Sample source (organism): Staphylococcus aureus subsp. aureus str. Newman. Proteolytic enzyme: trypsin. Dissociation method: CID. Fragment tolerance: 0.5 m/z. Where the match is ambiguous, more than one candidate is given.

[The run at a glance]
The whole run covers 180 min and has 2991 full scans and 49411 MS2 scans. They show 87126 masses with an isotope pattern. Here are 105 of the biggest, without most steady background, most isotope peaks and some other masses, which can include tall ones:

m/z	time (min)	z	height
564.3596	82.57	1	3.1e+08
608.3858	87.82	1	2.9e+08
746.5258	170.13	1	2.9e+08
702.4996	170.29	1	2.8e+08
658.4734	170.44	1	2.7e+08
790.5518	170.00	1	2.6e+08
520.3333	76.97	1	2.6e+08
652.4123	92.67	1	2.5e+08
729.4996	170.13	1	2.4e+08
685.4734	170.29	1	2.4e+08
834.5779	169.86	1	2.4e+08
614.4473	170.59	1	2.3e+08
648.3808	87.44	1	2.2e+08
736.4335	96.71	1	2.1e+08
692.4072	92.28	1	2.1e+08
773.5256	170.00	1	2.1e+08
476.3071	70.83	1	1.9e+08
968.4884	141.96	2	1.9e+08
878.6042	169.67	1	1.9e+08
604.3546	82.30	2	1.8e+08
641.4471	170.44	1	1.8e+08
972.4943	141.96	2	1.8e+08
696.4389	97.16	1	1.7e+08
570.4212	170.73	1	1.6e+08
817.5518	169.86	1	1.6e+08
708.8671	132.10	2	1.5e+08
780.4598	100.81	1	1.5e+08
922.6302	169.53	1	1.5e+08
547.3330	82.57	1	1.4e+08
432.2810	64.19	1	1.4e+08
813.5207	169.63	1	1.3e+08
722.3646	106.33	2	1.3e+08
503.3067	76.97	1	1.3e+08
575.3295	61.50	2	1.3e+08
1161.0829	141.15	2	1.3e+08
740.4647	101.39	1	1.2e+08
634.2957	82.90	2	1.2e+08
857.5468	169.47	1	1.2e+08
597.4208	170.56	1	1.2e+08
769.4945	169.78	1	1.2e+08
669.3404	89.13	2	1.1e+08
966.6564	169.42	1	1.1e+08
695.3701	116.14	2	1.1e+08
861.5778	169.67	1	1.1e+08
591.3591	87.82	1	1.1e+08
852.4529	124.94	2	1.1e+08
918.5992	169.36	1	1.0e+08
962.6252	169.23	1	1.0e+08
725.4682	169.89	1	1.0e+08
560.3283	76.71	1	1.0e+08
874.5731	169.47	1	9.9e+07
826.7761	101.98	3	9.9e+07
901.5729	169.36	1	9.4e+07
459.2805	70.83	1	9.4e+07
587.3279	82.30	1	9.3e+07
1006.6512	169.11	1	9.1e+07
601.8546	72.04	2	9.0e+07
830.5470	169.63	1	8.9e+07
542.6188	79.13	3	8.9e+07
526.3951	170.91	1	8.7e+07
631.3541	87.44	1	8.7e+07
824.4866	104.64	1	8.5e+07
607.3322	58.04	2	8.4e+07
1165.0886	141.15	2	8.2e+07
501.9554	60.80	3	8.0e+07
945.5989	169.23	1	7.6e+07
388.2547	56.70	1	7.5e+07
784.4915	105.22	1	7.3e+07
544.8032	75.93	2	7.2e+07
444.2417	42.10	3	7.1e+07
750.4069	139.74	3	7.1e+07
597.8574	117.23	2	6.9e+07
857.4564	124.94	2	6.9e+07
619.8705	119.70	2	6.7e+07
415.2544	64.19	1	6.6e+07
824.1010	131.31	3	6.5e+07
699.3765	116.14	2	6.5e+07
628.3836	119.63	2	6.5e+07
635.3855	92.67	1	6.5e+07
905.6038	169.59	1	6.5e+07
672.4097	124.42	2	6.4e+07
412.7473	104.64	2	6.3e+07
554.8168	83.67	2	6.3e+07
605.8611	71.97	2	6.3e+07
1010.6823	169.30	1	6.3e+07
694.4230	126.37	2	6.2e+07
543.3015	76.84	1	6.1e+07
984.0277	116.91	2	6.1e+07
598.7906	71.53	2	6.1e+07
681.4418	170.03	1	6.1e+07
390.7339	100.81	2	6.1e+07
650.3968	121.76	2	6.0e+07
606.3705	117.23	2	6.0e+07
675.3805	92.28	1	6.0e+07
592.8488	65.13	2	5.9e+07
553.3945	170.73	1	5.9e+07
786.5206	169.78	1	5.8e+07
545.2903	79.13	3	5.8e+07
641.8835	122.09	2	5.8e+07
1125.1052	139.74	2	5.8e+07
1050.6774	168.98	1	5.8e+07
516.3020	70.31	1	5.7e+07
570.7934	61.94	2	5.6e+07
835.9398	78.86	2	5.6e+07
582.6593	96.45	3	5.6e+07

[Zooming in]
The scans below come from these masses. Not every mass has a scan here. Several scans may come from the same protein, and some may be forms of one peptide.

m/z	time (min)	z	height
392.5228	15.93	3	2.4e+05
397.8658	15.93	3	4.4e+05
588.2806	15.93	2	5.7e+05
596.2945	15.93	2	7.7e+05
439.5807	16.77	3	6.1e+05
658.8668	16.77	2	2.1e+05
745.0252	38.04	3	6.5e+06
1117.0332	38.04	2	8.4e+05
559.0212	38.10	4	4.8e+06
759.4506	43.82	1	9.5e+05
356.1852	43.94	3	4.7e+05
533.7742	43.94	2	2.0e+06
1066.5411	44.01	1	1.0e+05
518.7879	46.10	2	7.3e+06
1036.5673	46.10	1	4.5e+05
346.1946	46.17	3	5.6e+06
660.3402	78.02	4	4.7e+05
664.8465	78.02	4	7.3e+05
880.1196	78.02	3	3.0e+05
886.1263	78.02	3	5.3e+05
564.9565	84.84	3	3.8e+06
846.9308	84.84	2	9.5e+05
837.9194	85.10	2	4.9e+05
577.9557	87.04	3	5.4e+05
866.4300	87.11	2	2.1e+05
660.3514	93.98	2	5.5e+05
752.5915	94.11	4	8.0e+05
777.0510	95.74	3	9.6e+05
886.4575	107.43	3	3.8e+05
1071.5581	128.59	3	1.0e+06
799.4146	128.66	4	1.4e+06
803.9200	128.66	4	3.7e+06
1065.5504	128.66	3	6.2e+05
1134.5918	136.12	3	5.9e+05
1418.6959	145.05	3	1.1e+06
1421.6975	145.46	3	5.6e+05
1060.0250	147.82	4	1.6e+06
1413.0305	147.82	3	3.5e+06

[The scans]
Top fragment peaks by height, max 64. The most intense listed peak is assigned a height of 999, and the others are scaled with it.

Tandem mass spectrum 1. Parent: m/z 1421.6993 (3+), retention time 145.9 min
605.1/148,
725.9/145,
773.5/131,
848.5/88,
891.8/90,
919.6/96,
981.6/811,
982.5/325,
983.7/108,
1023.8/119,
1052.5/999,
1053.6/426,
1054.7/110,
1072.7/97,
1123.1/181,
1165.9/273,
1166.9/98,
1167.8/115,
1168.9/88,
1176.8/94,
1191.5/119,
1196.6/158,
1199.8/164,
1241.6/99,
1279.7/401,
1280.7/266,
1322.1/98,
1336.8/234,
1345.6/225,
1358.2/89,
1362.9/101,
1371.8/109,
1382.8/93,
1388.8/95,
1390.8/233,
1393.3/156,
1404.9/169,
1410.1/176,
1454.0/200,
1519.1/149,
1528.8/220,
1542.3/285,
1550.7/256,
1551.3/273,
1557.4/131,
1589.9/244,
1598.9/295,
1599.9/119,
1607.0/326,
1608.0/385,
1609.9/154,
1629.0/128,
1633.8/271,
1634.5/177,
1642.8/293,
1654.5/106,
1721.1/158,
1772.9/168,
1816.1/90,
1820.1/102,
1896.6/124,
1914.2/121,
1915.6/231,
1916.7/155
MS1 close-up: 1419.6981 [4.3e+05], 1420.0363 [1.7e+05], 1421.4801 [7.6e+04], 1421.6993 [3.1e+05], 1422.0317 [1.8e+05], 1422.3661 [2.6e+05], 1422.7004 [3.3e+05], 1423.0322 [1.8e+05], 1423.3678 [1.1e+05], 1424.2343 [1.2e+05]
Peak annotations: y9 981.6, y10 1052.5, y11 1165.9, y15 1608.0, y23++ 1241.6, b8 773.5, b10 1023.8, y15-H2O 1589.9, y9 isotope 982.5, y10 isotope 1053.6, y11 isotope 1166.9
Suggested sequence: TTDVTGVVHLPEGTEM[Oxidation]VMPGDNVEMTVELIAPIAIEDGTR[Label:13C(6)15N(4)]
Match probability: 0.45
Could also be: TTDVTGVVHLPEGTEMVM[Oxidation]PGDNVEMTVELIAPIAIEDGTR[Label:13C(6)15N(4)], probability 0.10; anything else, probability 0.45
The peaks do not settle the modification site.

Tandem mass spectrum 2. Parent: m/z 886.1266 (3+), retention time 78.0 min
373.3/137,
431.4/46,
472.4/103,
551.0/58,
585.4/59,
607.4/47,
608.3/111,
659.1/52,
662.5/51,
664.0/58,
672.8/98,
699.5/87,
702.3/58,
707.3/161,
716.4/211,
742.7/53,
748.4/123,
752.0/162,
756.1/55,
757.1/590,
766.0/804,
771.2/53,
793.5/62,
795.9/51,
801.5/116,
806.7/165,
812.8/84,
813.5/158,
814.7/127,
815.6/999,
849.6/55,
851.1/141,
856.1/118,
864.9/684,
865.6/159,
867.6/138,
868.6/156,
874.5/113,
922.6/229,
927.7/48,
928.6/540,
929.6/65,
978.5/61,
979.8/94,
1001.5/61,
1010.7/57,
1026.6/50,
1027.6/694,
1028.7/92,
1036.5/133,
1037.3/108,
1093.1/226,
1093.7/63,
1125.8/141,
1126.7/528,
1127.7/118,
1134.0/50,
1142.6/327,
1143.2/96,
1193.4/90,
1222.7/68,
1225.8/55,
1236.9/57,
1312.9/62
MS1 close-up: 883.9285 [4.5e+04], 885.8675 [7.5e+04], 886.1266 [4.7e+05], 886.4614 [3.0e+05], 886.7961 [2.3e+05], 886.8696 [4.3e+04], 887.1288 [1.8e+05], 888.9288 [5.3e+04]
Peak annotations: y3 373.3, y4 472.4, y5 585.4, y6 699.5, y7 813.5, y8 928.6, y9 1027.6, y10 1126.7, y11 1225.8, y12 1312.9, b11++ 551.0, b12++ 608.3, b13++ 672.8, b14++ 716.4, b15++ 766.0, b16++ 815.6, b17++ 864.9, b18++ 922.6, b19++ 979.8, b20++ 1036.5, b21++ 1093.1, b22++ 1142.6, b23++ 1193.4, b24++ 1236.9, b8-NH3 748.4, b13-H2O++ 664.0, b15-H2O++ 757.1, b16-H2O++ 806.7, b17-H2O++ 856.1, a9 874.5, y8 isotope 929.6, y9 isotope 1028.7, y10 isotope 1127.7
Suggested sequence: K[Label:13C(6)15N(2)]DLSNAGAHVVDESVVVDNNIVTSR[Label:13C(6)15N(4)]
Match probability: 0.99
Could also be: none

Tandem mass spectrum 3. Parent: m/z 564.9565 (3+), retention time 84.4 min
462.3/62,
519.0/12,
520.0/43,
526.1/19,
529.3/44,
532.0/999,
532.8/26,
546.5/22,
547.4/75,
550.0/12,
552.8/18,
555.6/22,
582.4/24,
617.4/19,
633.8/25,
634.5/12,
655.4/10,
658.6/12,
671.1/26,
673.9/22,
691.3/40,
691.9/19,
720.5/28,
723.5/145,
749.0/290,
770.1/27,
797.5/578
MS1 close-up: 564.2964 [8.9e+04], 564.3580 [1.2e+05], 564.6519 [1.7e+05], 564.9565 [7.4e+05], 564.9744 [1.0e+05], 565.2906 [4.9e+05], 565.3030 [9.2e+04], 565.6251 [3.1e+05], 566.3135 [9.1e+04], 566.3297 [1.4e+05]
Peak annotations: y7++ 462.3, y8++ 520.0, y10++ 633.8, y11++ 691.3, y12++ 749.0, y13++ 797.5, y13+++ 532.0, b12++ 720.5
Suggested sequence: VPDDLDDFNR[Label:13C(6)15N(4)]EIVK[Label:13C(6)15N(2)]
Match probability: 0.99
Could also be: none

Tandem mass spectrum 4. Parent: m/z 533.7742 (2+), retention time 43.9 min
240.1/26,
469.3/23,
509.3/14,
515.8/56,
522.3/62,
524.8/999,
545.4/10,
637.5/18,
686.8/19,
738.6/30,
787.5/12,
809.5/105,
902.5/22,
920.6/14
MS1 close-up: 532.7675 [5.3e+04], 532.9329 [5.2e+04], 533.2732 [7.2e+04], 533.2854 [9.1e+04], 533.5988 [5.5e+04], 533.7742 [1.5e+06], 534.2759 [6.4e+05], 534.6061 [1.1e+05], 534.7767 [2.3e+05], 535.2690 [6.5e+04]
Peak annotations: y4 522.3, y6 738.6, y7 809.5, y8++ 469.3, b5 545.4, b2-H2O 240.1, b7-H2O 787.5, b8-H2O 902.5, p-H2O++ 524.8
Suggested sequence: EKATDFIDK
Match probability: 0.99
Could also be: none

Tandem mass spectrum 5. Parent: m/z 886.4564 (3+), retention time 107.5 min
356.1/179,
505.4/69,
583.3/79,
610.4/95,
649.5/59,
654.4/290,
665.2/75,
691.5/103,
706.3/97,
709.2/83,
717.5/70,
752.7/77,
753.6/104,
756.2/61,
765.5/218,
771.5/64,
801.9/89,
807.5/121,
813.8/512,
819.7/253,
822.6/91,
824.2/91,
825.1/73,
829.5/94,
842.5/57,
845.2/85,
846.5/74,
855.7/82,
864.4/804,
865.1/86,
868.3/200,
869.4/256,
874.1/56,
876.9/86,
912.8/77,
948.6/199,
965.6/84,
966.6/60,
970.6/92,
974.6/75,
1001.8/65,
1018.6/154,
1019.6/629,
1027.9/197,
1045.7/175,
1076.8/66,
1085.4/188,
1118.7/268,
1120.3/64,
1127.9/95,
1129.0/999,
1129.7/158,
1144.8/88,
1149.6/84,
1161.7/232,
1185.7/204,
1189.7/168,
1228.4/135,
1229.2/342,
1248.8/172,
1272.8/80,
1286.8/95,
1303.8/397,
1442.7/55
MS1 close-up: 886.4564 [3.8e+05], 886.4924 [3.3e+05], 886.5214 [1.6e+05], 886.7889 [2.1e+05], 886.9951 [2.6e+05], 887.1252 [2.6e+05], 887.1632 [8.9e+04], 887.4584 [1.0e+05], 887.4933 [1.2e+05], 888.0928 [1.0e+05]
Peak annotations: y6 717.5, y7 864.4, y8 965.6, y10 1161.7, y11++ 649.5, y12++ 706.3, y15++ 869.4, y17++ 970.6, y18++ 1027.9, y20++ 1129.0, y21++ 1185.7, y22++ 1229.2, y23++ 1272.8, b10 1019.6, y7-H2O 846.5, y8-NH3 948.6, y10-NH3 1144.8, y19-H2O++ 1076.8, y20-H2O++ 1120.3, b23-H2O++ 1228.4, y8 isotope 966.6
Suggested sequence: LSSISDDDSVNLNK[Label:13C(6)15N(2)]PVTFANAYLR[Label:13C(6)15N(4)]
Match probability: 0.99
Could also be: none

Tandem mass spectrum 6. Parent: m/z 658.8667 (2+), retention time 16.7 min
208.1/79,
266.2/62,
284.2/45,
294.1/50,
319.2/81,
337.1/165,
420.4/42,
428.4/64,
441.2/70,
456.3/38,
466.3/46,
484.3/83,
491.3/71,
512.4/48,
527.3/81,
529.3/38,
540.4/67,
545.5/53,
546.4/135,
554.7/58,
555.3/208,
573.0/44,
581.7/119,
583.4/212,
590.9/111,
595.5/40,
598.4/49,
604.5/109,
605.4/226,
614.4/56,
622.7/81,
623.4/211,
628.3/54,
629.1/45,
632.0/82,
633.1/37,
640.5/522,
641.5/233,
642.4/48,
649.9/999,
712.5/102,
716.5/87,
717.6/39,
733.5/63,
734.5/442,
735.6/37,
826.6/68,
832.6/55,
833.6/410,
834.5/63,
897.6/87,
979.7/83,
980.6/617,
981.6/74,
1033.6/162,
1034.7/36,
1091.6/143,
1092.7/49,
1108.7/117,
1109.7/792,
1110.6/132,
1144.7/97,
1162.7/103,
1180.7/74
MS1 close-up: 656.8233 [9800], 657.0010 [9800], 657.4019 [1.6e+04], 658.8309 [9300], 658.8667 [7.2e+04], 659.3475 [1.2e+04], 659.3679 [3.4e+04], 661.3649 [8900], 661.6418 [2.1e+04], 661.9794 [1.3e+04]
Peak annotations: y2 284.2, y3 420.4, y4 491.3, y5 605.4, y6 734.5, y7 833.6, y8 980.6, y9 1109.7, y10++ 623.4, b2 208.1, b3 337.1, b4 484.3, b5 583.4, b6 712.5, b7 826.6, b8 897.6, b9 1033.6, b10 1162.7, y2-H2O 266.2, y6-H2O 716.5, y9-H2O 1091.6, y9-H2O++ 546.4, b3-H2O 319.2, b4-H2O 466.3, b10-H2O 1144.7, a4 456.3, y9++ or a5 555.3, p-H2O++ 649.9, y6-H2O isotope 717.6, y6 isotope 735.6, y7 isotope 834.5, y8 isotope 981.6, b9 isotope 1034.7, y9 isotope 1110.6
Suggested sequence: AK[Label:13C(6)15N(2)]EFVENAK[Label:13C(6)15N(2)]EK[Label:13C(6)15N(2)]
Match probability: 0.99
Could also be: none

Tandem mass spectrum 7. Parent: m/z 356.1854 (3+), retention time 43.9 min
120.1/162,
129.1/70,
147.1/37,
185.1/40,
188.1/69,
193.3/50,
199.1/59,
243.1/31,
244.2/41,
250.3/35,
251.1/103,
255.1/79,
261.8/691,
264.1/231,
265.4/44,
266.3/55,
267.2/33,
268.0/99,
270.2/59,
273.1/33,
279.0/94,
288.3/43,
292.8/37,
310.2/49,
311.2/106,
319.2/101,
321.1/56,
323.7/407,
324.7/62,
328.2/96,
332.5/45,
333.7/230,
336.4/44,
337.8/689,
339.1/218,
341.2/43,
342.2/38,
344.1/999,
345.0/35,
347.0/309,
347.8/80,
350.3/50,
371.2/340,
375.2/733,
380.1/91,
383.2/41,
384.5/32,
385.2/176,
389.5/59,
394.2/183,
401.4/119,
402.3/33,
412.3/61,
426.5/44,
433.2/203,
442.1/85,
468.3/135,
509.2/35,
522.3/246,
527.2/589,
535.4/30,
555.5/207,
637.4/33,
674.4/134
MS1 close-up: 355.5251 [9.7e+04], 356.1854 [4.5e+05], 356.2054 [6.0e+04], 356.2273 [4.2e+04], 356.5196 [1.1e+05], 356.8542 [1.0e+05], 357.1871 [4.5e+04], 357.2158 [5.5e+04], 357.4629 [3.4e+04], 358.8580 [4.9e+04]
Peak annotations: y1 147.1, y3 375.2, y4 522.3, y4++ 261.8, y5 637.4, y5++ 319.2, b5++ 273.1, b6++ 347.0, b3-H2O 311.2, b6-H2O 674.4, b6-H2O++ 337.8, b7-H2O++ 394.2, imm. F 120.1
Suggested sequence: EKATDFIDK
Match probability: 0.99
Could also be: none

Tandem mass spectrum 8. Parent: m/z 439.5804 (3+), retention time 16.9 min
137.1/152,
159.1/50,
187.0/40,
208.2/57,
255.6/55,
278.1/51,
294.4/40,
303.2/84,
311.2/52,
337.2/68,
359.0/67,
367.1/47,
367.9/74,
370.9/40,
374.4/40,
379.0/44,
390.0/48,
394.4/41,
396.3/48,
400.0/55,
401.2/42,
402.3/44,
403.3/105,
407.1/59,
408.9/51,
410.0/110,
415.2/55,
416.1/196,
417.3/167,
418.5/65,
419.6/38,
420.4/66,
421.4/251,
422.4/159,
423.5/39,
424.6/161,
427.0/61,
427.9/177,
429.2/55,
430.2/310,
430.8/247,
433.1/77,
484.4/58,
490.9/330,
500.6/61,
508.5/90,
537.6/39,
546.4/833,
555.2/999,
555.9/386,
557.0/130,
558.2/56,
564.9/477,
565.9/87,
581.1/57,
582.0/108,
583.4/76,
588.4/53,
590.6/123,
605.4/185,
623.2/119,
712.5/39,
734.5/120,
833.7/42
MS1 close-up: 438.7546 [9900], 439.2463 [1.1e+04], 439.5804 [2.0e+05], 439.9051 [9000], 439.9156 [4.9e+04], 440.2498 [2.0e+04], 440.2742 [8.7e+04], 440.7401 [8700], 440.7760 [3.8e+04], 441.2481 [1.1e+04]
Same neutral mass as scan 6, in a different charge state and at about the same time. Shared peaks include that scan's b3, b4, b5, b6, y3, y5, y6 and y10++.
Peak annotations: y3 420.4, y5 605.4, y5++ 303.2, y6 734.5, y6++ 367.9, y8++ 490.9, y9++ 555.2, y10++ 623.2, y10+++ 416.1, b2 208.2, b3 337.2, b4 484.4, b5 583.4, b6 712.5, b10++ 582.0, y1-H2O 137.1, y3-H2O 402.3, y3-NH3 403.3, y9-H2O++ 546.4, b9-H2O++ 508.5
Suggested sequence: AK[Label:13C(6)15N(2)]EFVENAK[Label:13C(6)15N(2)]EK[Label:13C(6)15N(2)]
Match probability: 0.99
Could also be: none

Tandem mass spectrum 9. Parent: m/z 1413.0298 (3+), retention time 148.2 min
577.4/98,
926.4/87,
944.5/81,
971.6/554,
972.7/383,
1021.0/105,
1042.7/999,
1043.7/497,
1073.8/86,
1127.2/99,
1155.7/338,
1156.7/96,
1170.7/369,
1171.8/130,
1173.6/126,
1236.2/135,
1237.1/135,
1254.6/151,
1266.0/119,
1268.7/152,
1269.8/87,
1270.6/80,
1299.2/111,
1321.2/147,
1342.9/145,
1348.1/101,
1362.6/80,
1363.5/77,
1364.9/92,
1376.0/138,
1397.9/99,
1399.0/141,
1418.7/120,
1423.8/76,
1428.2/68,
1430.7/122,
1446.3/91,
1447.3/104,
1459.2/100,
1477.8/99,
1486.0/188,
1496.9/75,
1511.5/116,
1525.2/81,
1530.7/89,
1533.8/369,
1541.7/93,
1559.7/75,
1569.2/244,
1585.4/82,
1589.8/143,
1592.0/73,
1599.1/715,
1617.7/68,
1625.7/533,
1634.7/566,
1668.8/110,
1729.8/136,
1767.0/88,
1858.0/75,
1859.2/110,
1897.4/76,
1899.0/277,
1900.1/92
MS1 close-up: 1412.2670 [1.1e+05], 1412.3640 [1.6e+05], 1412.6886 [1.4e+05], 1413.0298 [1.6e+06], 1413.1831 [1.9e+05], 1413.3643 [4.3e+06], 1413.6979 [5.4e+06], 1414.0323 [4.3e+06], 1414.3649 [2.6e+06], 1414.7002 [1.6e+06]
Peak annotations: y5 577.4, y9 971.6, y10 1042.7, y11 1155.7, y12 1268.7, y13 1397.9, y14 1496.9, y17 1858.0, y22++ 1170.7, y23++ 1236.2, y29++ 1559.7, b17 1767.0, b29++ 1541.7, y9 isotope 972.7, y10 isotope 1043.7, y11 isotope 1156.7, y12 isotope 1269.8
Suggested sequence: TTDVTGVVHLPEGTEMVMPGDNVEMTVELIAPIAIEDGTR
Match probability: 0.90
Could also be: none

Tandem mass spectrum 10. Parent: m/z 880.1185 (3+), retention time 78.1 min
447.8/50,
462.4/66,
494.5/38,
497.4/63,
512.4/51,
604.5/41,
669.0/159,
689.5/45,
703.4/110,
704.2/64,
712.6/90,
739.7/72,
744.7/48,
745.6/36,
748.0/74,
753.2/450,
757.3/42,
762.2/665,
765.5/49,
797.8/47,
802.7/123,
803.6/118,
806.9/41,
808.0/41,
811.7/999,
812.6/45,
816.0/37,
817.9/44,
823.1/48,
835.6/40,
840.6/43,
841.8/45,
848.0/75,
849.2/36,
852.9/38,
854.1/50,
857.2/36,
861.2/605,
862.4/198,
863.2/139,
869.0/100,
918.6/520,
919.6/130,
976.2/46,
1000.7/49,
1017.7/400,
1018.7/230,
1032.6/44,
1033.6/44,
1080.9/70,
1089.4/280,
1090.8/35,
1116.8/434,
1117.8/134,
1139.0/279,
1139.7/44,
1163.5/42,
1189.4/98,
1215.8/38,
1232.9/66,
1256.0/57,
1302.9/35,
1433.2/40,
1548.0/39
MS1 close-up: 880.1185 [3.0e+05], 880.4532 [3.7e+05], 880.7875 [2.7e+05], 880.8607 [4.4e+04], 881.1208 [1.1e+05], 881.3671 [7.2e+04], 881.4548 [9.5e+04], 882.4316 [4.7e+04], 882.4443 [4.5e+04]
Peak annotations: y4 462.4, y6 689.5, y8 918.6, y9 1017.7, y10 1116.8, y11 1215.8, y12 1302.9, y24++ 1256.0, b10++ 497.4, b12++ 604.5, b13++ 669.0, b14++ 712.6, b15++ 762.2, b16++ 811.7, b17++ 861.2, b22++ 1139.0, b24++ 1232.9, b14-H2O++ 703.4, b15-H2O++ 753.2, b16-H2O++ 802.7, b21++ or y21-H2O++ 1089.4, b23++ or y23-H2O++ 1189.4, y8 isotope 919.6, y9 isotope 1018.7, y10 isotope 1117.8
Suggested sequence: KDLSNAGAHVVDESVVVDNNIVTSR
Match probability: 0.99
Could also be: none

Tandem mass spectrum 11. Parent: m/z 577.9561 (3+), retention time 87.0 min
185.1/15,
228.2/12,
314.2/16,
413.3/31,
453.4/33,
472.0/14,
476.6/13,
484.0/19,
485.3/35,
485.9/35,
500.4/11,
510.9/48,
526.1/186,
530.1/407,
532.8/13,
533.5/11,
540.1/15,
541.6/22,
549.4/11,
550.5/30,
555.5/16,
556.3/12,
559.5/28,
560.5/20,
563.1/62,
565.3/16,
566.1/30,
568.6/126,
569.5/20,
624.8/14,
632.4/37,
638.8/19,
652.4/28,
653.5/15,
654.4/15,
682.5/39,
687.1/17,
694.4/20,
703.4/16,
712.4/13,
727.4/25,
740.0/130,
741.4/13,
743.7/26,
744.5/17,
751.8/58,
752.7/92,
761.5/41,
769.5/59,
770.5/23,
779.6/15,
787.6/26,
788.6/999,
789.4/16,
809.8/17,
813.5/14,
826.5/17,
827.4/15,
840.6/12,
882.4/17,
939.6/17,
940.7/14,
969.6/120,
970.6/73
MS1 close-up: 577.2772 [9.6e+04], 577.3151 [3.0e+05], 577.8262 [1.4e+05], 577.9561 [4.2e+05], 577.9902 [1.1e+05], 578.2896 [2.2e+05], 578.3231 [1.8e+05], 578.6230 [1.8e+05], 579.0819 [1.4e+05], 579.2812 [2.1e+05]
Peak annotations: y7++ 453.4, y8++ 510.9, y9++ 568.6, y11++ 682.5, y12++ 740.0, y13++ 788.6, y13+++ 526.1, b12++ 743.7
Suggested sequence: [Carbamidomethyl]-VPDDLDDFNREIVK
Match probability: 0.85
Could also be: anything else, probability 0.15

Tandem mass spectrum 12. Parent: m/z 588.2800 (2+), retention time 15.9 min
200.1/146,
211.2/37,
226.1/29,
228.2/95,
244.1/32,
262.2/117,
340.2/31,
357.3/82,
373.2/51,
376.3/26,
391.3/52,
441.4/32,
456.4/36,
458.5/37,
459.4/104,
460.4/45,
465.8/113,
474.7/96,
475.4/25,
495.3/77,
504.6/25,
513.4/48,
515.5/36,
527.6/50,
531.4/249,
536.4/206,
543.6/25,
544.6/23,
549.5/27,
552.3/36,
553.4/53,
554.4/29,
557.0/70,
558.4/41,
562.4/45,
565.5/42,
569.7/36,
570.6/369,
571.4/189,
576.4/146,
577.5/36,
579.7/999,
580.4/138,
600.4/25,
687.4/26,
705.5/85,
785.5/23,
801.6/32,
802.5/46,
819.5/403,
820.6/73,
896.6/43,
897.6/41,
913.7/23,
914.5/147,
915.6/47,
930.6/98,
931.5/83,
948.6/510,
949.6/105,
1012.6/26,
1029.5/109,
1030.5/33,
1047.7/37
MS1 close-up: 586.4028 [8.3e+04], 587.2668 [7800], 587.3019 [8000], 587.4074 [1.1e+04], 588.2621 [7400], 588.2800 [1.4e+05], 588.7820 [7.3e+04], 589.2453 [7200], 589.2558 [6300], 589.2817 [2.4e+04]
Peak annotations: y2 262.2, y3 391.3, y5 576.4, y6 705.5, y7 819.5, y8 948.6, y8++ 474.7, y9++ 531.4, b2 228.2, b3 357.3, b5 600.4, b7 785.5, b8 914.5, b9 1029.5, y3-H2O 373.2, y5-H2O 558.4, y6-H2O 687.4, y7-NH3 802.5, y8-H2O 930.6, y8-H2O++ 465.8, b2-NH3 211.2, b3-NH3 340.2, b8-H2O 896.6, b9-NH3 1012.6, a2 200.1, p-H2O++ 579.7, y5 isotope 577.5, y7 isotope 820.6, b8 isotope 915.6, y8 isotope 949.6, b9 isotope 1030.5
Suggested sequence: NLENEGKEDK
Match probability: 0.99
Could also be: none

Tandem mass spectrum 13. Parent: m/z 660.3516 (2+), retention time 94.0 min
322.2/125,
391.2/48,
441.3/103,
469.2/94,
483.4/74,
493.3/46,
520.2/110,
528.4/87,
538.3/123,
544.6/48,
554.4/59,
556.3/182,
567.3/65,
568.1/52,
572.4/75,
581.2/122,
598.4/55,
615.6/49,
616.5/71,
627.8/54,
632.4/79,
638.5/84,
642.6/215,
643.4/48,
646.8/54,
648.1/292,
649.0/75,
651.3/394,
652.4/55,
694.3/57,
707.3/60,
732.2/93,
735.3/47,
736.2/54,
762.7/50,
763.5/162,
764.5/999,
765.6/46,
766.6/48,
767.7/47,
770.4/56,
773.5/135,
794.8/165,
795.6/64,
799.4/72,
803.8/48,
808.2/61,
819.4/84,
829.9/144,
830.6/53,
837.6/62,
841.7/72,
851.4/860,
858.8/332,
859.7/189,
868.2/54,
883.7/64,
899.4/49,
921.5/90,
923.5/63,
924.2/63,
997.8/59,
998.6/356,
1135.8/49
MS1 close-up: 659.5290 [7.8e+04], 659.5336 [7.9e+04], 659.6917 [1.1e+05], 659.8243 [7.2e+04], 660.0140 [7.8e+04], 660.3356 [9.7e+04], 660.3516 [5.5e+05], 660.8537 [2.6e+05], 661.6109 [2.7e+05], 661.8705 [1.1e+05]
Peak annotations: y4 483.4, y5 554.4, y7 764.5, y8 851.4, y9 998.6, y10++ 581.2, b3 322.2, b4 469.2, b5 556.3, b7 766.6, b8 837.6, b5-H2O 538.3, b8-H2O 819.4, a4 441.3, a5 528.4, a9 923.5, p-H2O++ 651.3, y7 isotope 765.6
Suggested sequence: TGYFSPLANLAR[Label:13C(6)15N(4)]
Match probability: 0.99
Could also be: none

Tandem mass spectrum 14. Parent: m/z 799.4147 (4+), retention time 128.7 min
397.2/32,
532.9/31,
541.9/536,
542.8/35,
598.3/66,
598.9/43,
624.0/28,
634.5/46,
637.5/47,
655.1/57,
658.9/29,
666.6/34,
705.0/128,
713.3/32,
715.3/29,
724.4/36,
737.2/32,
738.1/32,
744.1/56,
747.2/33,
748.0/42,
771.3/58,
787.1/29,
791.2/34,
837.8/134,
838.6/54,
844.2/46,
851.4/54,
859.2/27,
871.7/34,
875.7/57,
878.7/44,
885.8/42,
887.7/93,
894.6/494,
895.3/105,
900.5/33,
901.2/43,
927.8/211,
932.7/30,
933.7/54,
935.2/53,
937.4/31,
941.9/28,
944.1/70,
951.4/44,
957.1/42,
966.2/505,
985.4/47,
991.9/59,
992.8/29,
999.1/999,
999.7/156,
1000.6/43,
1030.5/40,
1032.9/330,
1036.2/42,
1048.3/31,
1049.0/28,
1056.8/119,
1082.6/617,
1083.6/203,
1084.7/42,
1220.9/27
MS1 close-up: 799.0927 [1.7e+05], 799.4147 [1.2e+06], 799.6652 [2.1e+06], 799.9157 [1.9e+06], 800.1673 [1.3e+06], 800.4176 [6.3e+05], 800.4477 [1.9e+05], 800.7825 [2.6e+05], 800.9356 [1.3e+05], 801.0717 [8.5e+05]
Peak annotations: y5 637.5, y6 724.4, y9 985.4, y10 1082.6, y10++ 541.9, y19+++ 705.0, y23+++ 837.8, y25+++ 894.6, y26+++ 927.8, y27+++ 966.2, y28+++ 999.1, y29+++ 1032.9, b17++ 887.7, b4-H2O 397.2, y19++ or b20++ 1056.8
Suggested sequence: VTVDVGIAEAKPEDYDALLIPGGFSPDHLR
Match probability: 0.99
Could also be: none

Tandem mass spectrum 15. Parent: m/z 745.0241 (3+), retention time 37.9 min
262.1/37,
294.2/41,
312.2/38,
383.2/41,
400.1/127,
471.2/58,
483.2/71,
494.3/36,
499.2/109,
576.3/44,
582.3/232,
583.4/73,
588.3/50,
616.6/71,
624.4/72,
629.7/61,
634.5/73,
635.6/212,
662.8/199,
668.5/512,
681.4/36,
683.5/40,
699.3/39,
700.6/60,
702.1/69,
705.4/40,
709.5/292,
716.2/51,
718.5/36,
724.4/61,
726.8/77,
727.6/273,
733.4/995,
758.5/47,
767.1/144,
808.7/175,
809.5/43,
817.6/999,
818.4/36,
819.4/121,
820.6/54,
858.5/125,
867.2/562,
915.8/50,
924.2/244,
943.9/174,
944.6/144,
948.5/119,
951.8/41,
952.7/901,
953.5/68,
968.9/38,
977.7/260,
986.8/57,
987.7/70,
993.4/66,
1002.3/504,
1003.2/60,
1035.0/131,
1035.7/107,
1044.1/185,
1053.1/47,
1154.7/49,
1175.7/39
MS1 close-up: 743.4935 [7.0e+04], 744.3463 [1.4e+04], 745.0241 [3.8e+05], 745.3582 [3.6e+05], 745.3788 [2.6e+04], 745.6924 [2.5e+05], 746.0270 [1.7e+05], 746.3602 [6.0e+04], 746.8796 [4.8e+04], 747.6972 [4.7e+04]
Relative to scan 12, this peptide measures about 1057.51 Da heavier. The peaks in common include scan 12's y2, y5, y6, y7 and y8.
Peak annotations: y2 262.1, y5 576.3, y6 705.4, y7 819.4, y8 948.5, y10 1175.7, y10++ 588.3, y12++ 709.5, y13++ 767.1, y14++ 817.6, y15++ 867.2, y16++ 924.2, y17++ 952.7, y17+++ 635.6, y18++ 1002.3, y18+++ 668.5, b19++ 1044.1, b3-H2O 312.2, b5-H2O 483.2, b6-H2O 582.3, b18-H2O++ 977.7, b19-H2O++ 1035.0, b6-H2O isotope 583.4
Suggested sequence: ETVGNVTDNKNLENEGKEDK
Match probability: 0.99
Could also be: none

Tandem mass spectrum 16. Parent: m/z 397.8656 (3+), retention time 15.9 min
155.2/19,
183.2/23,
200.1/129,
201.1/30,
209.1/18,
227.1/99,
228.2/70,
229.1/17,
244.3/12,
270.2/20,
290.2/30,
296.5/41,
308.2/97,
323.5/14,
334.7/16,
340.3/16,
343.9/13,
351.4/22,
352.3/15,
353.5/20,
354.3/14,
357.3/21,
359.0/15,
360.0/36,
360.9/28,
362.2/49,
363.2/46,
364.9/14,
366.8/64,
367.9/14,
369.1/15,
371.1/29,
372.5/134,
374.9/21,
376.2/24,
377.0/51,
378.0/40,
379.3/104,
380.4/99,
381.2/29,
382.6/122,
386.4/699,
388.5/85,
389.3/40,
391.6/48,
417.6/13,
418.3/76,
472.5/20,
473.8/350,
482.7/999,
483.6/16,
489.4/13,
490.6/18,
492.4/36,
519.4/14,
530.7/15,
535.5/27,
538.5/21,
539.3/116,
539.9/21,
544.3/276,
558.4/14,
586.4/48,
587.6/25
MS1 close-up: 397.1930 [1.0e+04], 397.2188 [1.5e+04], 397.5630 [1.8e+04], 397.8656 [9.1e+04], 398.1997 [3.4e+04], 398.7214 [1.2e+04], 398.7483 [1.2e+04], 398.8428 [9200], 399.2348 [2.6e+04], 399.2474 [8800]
Compared with scan 12, the neutral mass is about 16.03 Da heavier. Recurring here: scan 12's b3. Moved by the same mass, divided by the ion's charge: that scan's y8++ to 482.7, y9++ to 539.3.
Peak annotations: y2 270.2, y7++ 418.3, y8++ 482.7, y9++ 539.3, b3 357.3, y8-H2O++ 473.8, b7-H2O++ 388.5, a2 or y3++ 200.1
Suggested sequence: NLENEGK[Label:13C(6)15N(2)]EDK[Label:13C(6)15N(2)]
Match probability: 0.99
Could also be: none

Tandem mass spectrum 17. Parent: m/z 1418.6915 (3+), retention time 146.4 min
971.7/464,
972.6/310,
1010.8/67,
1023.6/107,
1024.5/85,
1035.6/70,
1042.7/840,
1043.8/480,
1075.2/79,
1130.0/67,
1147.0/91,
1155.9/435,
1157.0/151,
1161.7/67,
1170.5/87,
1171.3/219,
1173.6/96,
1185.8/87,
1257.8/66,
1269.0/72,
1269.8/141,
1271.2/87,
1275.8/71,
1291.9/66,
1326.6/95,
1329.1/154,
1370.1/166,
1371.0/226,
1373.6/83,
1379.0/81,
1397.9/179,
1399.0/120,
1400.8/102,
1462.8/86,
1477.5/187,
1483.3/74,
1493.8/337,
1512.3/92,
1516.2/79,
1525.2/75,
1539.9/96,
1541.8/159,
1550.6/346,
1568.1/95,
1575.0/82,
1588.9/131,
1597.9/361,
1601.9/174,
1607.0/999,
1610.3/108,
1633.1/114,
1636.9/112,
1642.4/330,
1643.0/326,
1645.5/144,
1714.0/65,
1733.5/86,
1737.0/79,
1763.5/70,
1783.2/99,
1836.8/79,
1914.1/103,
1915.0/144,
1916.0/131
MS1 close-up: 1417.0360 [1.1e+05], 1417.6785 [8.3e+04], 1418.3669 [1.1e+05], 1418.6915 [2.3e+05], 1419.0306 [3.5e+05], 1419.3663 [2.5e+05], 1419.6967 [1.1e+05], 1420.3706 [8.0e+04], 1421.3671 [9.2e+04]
Peak annotations: y9 971.7, y10 1042.7, y11 1155.9, y12 1269.0, y13 1397.9, y22++ 1171.3, y29++ 1568.1, b10 1023.6, b18 1914.1, b25++ 1329.1, b28++ 1493.8, b29++ 1550.6, b30++ 1607.0, b31++ 1642.4, b34++ 1783.2, b26-H2O++ 1371.0, y15 or b30-H2O++ 1597.9, y9 isotope 972.6, b10 isotope 1024.5, y10 isotope 1043.8, y11 isotope 1157.0, y13 isotope 1399.0, b18 isotope 1915.0
Suggested sequence: TTDVTGVVHLPEGTEMVM[Oxidation]PGDN[Deamidated]VEMTVELIAPIAIEDGTR
Match probability: 0.35
Could also be: TTDVTGVVHLPEGTEM[Oxidation]VMPGDN[Deamidated]VEMTVELIAPIAIEDGTR, probability 0.35; anything else, probability 0.30
The peaks do not settle the modification site.

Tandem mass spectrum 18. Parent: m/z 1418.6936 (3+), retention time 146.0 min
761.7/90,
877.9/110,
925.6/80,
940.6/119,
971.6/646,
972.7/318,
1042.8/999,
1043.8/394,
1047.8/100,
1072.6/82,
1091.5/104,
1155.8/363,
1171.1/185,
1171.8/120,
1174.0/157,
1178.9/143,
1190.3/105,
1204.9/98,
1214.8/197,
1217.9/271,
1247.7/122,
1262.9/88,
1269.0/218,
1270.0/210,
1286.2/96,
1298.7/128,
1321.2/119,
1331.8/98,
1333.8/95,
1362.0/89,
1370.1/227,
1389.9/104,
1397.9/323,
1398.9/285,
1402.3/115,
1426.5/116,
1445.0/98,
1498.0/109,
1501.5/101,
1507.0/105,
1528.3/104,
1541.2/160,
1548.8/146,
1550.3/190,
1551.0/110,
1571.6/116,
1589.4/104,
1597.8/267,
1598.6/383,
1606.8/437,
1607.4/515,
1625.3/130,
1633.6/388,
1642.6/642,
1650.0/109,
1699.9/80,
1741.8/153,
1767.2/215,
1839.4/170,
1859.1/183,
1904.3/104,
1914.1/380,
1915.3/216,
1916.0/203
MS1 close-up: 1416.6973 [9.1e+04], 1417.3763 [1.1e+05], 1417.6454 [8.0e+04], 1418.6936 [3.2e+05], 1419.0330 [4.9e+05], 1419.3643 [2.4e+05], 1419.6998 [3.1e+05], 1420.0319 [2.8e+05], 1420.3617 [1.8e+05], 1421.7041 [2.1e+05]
Peak annotations: y7 761.7, y9 971.6, y10 1042.8, y11 1155.8, y12 1269.0, y13 1397.9, y22++ 1171.1, y24++ 1286.2, y32++ 1741.8, b18 1914.1, b29++ 1550.3, b30++ 1606.8, b31++ 1642.6, b35++ 1839.4, b36++ 1904.3, b14-H2O 1389.9, b23-H2O++ 1190.3, b31-H2O++ 1633.6, y9 isotope 972.7, y10 isotope 1043.8, y12 isotope 1270.0, y13 isotope 1398.9, b18 isotope 1915.3
Suggested sequence: TTDVTGVVHLPEGTEM[Oxidation]VMPGDN[Deamidated]VEMTVELIAPIAIEDGTR
Match probability: 0.35
Could also be: TTDVTGVVHLPEGTEMVM[Oxidation]PGDN[Deamidated]VEMTVELIAPIAIEDGTR, probability 0.30; TTDVTGVVHLPEGTEMVMPGDN[Deamidated]VEM[Oxidation]TVELIAPIAIEDGTR, probability 0.05; anything else, probability 0.30
The peaks do not settle the modification site.

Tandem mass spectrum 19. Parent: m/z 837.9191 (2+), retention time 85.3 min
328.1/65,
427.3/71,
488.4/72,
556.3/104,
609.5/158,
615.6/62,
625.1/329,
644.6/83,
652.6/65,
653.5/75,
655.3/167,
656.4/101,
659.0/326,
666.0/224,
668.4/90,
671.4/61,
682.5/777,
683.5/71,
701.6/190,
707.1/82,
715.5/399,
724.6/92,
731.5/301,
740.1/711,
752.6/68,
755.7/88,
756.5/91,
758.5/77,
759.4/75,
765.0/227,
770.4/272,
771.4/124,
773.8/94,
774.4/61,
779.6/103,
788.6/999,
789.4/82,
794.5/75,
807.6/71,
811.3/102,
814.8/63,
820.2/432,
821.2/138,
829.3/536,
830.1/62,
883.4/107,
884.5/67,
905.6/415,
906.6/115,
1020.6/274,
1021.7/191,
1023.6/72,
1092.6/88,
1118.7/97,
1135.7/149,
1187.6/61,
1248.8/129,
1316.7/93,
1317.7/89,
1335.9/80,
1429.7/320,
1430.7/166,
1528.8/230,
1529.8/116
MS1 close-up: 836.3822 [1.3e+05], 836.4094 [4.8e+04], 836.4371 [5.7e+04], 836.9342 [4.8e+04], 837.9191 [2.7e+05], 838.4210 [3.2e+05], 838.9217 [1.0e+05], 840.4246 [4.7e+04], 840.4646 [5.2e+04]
Compared with scan 11, the neutral mass is about 57.02 Da lighter. Shared peaks include that scan's y11++, y12++ and y13++. Moved by the same mass, divided by the ion's charge: scan 11's b12++ to 715.5.
Peak annotations: y4 488.4, y5 644.6, y6 758.5, y7 905.6, y8 1020.6, y9 1135.7, y10 1248.8, y10++ 625.1, y11++ 682.5, y12++ 740.1, y13++ 788.6, b4 427.3, b6 655.3, b7 770.4, b10 1187.6, b11 1316.7, b11++ 659.0, b12 1429.7, b12++ 715.5, b13 1528.8, b13++ 765.0, y9-NH3 1118.7, y13-H2O++ 779.6, b7-H2O 752.6, p-H2O++ 829.3, b7 isotope 771.4, y7 isotope 906.6, y8 isotope 1021.7, b11 isotope 1317.7, b12 isotope 1430.7, b13 isotope 1529.8
Suggested sequence: VPDDLDDFNREIVK
Match probability: 0.99
Could also be: none

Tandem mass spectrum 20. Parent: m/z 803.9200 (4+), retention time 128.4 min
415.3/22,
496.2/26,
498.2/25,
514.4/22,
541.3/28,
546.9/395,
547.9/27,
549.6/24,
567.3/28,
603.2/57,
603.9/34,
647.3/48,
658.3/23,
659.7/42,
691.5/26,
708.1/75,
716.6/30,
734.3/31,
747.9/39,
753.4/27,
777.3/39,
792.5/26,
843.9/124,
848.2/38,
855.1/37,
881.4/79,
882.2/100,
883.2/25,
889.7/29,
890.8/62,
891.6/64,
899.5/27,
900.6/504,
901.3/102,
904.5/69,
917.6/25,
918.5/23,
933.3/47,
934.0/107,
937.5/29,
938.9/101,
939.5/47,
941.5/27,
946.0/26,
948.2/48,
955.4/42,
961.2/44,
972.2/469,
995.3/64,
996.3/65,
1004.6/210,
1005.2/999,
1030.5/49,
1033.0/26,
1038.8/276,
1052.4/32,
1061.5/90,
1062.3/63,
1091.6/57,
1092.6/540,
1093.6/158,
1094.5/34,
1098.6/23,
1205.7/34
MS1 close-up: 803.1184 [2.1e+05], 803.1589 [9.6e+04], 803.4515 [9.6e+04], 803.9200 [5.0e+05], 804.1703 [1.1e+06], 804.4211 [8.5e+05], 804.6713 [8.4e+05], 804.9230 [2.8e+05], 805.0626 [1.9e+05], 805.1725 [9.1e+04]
Relative to scan 14, the neutral mass is about 18.02 Da heavier. Moved by the same mass, divided by the ion's charge: scan 14's y23+++ to 843.9, y25+++ to 900.6, y26+++ to 934.0, y27+++ to 972.2, y29+++ to 1038.8.
Peak annotations: y5 647.3, y6 734.3, y10 1092.6, y11 1205.7, y23+++ 843.9, y25+++ 900.6, y26+++ 934.0, y27+++ 972.2, y29+++ 1038.8, b4 415.3, b5 514.4, b11 1091.6, b5-H2O 496.2, y19++ or b20++ 1061.5, y10 isotope 1093.6
Suggested sequence: VTVDVGIAEAK[Label:13C(6)15N(2)]PEDYDALLIPGGFSPDHLR[Label:13C(6)15N(4)]
Match probability: 0.99
Could also be: none

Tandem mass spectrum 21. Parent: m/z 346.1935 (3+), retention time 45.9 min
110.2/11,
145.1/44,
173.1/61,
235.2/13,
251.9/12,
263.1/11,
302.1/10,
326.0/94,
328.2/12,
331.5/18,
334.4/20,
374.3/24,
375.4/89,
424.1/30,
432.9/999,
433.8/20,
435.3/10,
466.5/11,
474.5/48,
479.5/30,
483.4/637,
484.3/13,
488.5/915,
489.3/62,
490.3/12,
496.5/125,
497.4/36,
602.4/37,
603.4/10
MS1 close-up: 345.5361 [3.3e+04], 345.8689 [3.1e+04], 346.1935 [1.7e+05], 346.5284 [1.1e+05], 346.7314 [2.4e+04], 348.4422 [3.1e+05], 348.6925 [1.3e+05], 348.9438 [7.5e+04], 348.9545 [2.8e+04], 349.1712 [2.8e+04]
Peak annotations: y3 374.3, y5 602.4, y6++ 375.4, y7++ 432.9, y8++ 483.4, b2 173.1, b4 435.3, y8-H2O++ 474.5, a2 145.1, y5 isotope 603.4
Suggested sequence: ATDFIDKVK
Match probability: 0.99
Could also be: none

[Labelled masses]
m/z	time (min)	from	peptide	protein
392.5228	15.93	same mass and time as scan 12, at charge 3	NLENEGKEDK	SAV0840
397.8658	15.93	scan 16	NLENEGK[Label:13C(6)15N(2)]EDK[Label:13C(6)15N(2)]	SAV0840
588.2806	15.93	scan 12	NLENEGKEDK	SAV0840
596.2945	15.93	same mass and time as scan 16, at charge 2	NLENEGK[Label:13C(6)15N(2)]EDK[Label:13C(6)15N(2)]	SAV0840
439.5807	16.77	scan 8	AK[Label:13C(6)15N(2)]EFVENAK[Label:13C(6)15N(2)]EK[Label:13C(6)15N(2)]	SAV0840
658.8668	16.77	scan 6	AK[Label:13C(6)15N(2)]EFVENAK[Label:13C(6)15N(2)]EK[Label:13C(6)15N(2)]	SAV0840
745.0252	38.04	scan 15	ETVGNVTDNKNLENEGKEDK	SAV0840
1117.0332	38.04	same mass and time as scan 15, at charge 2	ETVGNVTDNKNLENEGKEDK	SAV0840
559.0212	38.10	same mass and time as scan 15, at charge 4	ETVGNVTDNKNLENEGKEDK	SAV0840
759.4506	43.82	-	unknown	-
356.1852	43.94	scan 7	EKATDFIDK	SAV0840
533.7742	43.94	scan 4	EKATDFIDK	SAV0840
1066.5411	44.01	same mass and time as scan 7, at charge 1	EKATDFIDK	SAV0840
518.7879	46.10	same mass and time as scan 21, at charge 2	ATDFIDKVK	SAV0840
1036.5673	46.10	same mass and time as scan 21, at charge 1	ATDFIDKVK	SAV0840
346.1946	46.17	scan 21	ATDFIDKVK	SAV0840
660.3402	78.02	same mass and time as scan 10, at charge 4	KDLSNAGAHVVDESVVVDNNIVTSR	SAV1875
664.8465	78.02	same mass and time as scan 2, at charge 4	K[Label:13C(6)15N(2)]DLSNAGAHVVDESVVVDNNIVTSR[Label:13C(6)15N(4)]	SAV1875
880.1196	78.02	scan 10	KDLSNAGAHVVDESVVVDNNIVTSR	SAV1875
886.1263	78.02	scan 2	K[Label:13C(6)15N(2)]DLSNAGAHVVDESVVVDNNIVTSR[Label:13C(6)15N(4)]	SAV1875
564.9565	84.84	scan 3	VPDDLDDFNR[Label:13C(6)15N(4)]EIVK[Label:13C(6)15N(2)]	SAV1875
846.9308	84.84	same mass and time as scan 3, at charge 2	VPDDLDDFNR[Label:13C(6)15N(4)]EIVK[Label:13C(6)15N(2)]	SAV1875
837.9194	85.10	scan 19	VPDDLDDFNREIVK	SAV1875
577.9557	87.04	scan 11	[Carbamidomethyl]-VPDDLDDFNREIVK	SAV1875
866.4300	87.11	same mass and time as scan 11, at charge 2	[Carbamidomethyl]-VPDDLDDFNREIVK	SAV1875
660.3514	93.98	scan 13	TGYFSPLANLAR[Label:13C(6)15N(4)]	MazG nucleotide pyrophosphohydrolase (A0A0H3KGI2)
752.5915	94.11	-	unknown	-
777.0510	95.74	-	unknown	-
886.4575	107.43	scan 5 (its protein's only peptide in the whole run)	LSSISDDDSVNLNK[Label:13C(6)15N(2)]PVTFANAYLR[Label:13C(6)15N(4)]	Uncharacterized protein (A0A0H3K933) (rests on one peptide)
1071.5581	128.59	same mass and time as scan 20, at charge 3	VTVDVGIAEAK[Label:13C(6)15N(2)]PEDYDALLIPGGFSPDHLR[Label:13C(6)15N(4)]	SAV1875
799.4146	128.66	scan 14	VTVDVGIAEAKPEDYDALLIPGGFSPDHLR	SAV1875
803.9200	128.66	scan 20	VTVDVGIAEAK[Label:13C(6)15N(2)]PEDYDALLIPGGFSPDHLR[Label:13C(6)15N(4)]	SAV1875
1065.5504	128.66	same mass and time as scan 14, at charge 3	VTVDVGIAEAKPEDYDALLIPGGFSPDHLR	SAV1875
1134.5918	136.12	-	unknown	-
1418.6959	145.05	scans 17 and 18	TTDVTGVVHLPEGTEMVM[Oxidation]PGDN[Deamidated]VEMTVELIAPIAIEDGTR (only a guess)	tuf, if the peptide is right
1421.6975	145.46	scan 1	TTDVTGVVHLPEGTEM[Oxidation]VMPGDNVEMTVELIAPIAIEDGTR[Label:13C(6)15N(4)] (only a guess)	tuf, if the peptide is right
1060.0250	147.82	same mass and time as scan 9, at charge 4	TTDVTGVVHLPEGTEMVMPGDNVEMTVELIAPIAIEDGTR	tuf
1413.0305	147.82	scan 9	TTDVTGVVHLPEGTEMVMPGDNVEMTVELIAPIAIEDGTR	tuf

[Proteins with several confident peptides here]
- Scans 2, 3, 10, 11, 14, 19 and 20: 3 peptides of Uncharacterized protein SAV1875 (SAV1875, P0A0K0). These scans cover residues 51-80 and 130-168 of its 171 residues.
- Scans 4, 6, 7, 8, 12, 15, 16 and 21: 5 peptides of UPF0337 protein SAV0840 (SAV0840, Q99VG5). These scans cover residues 16-35 and 40-59 of its 64 residues.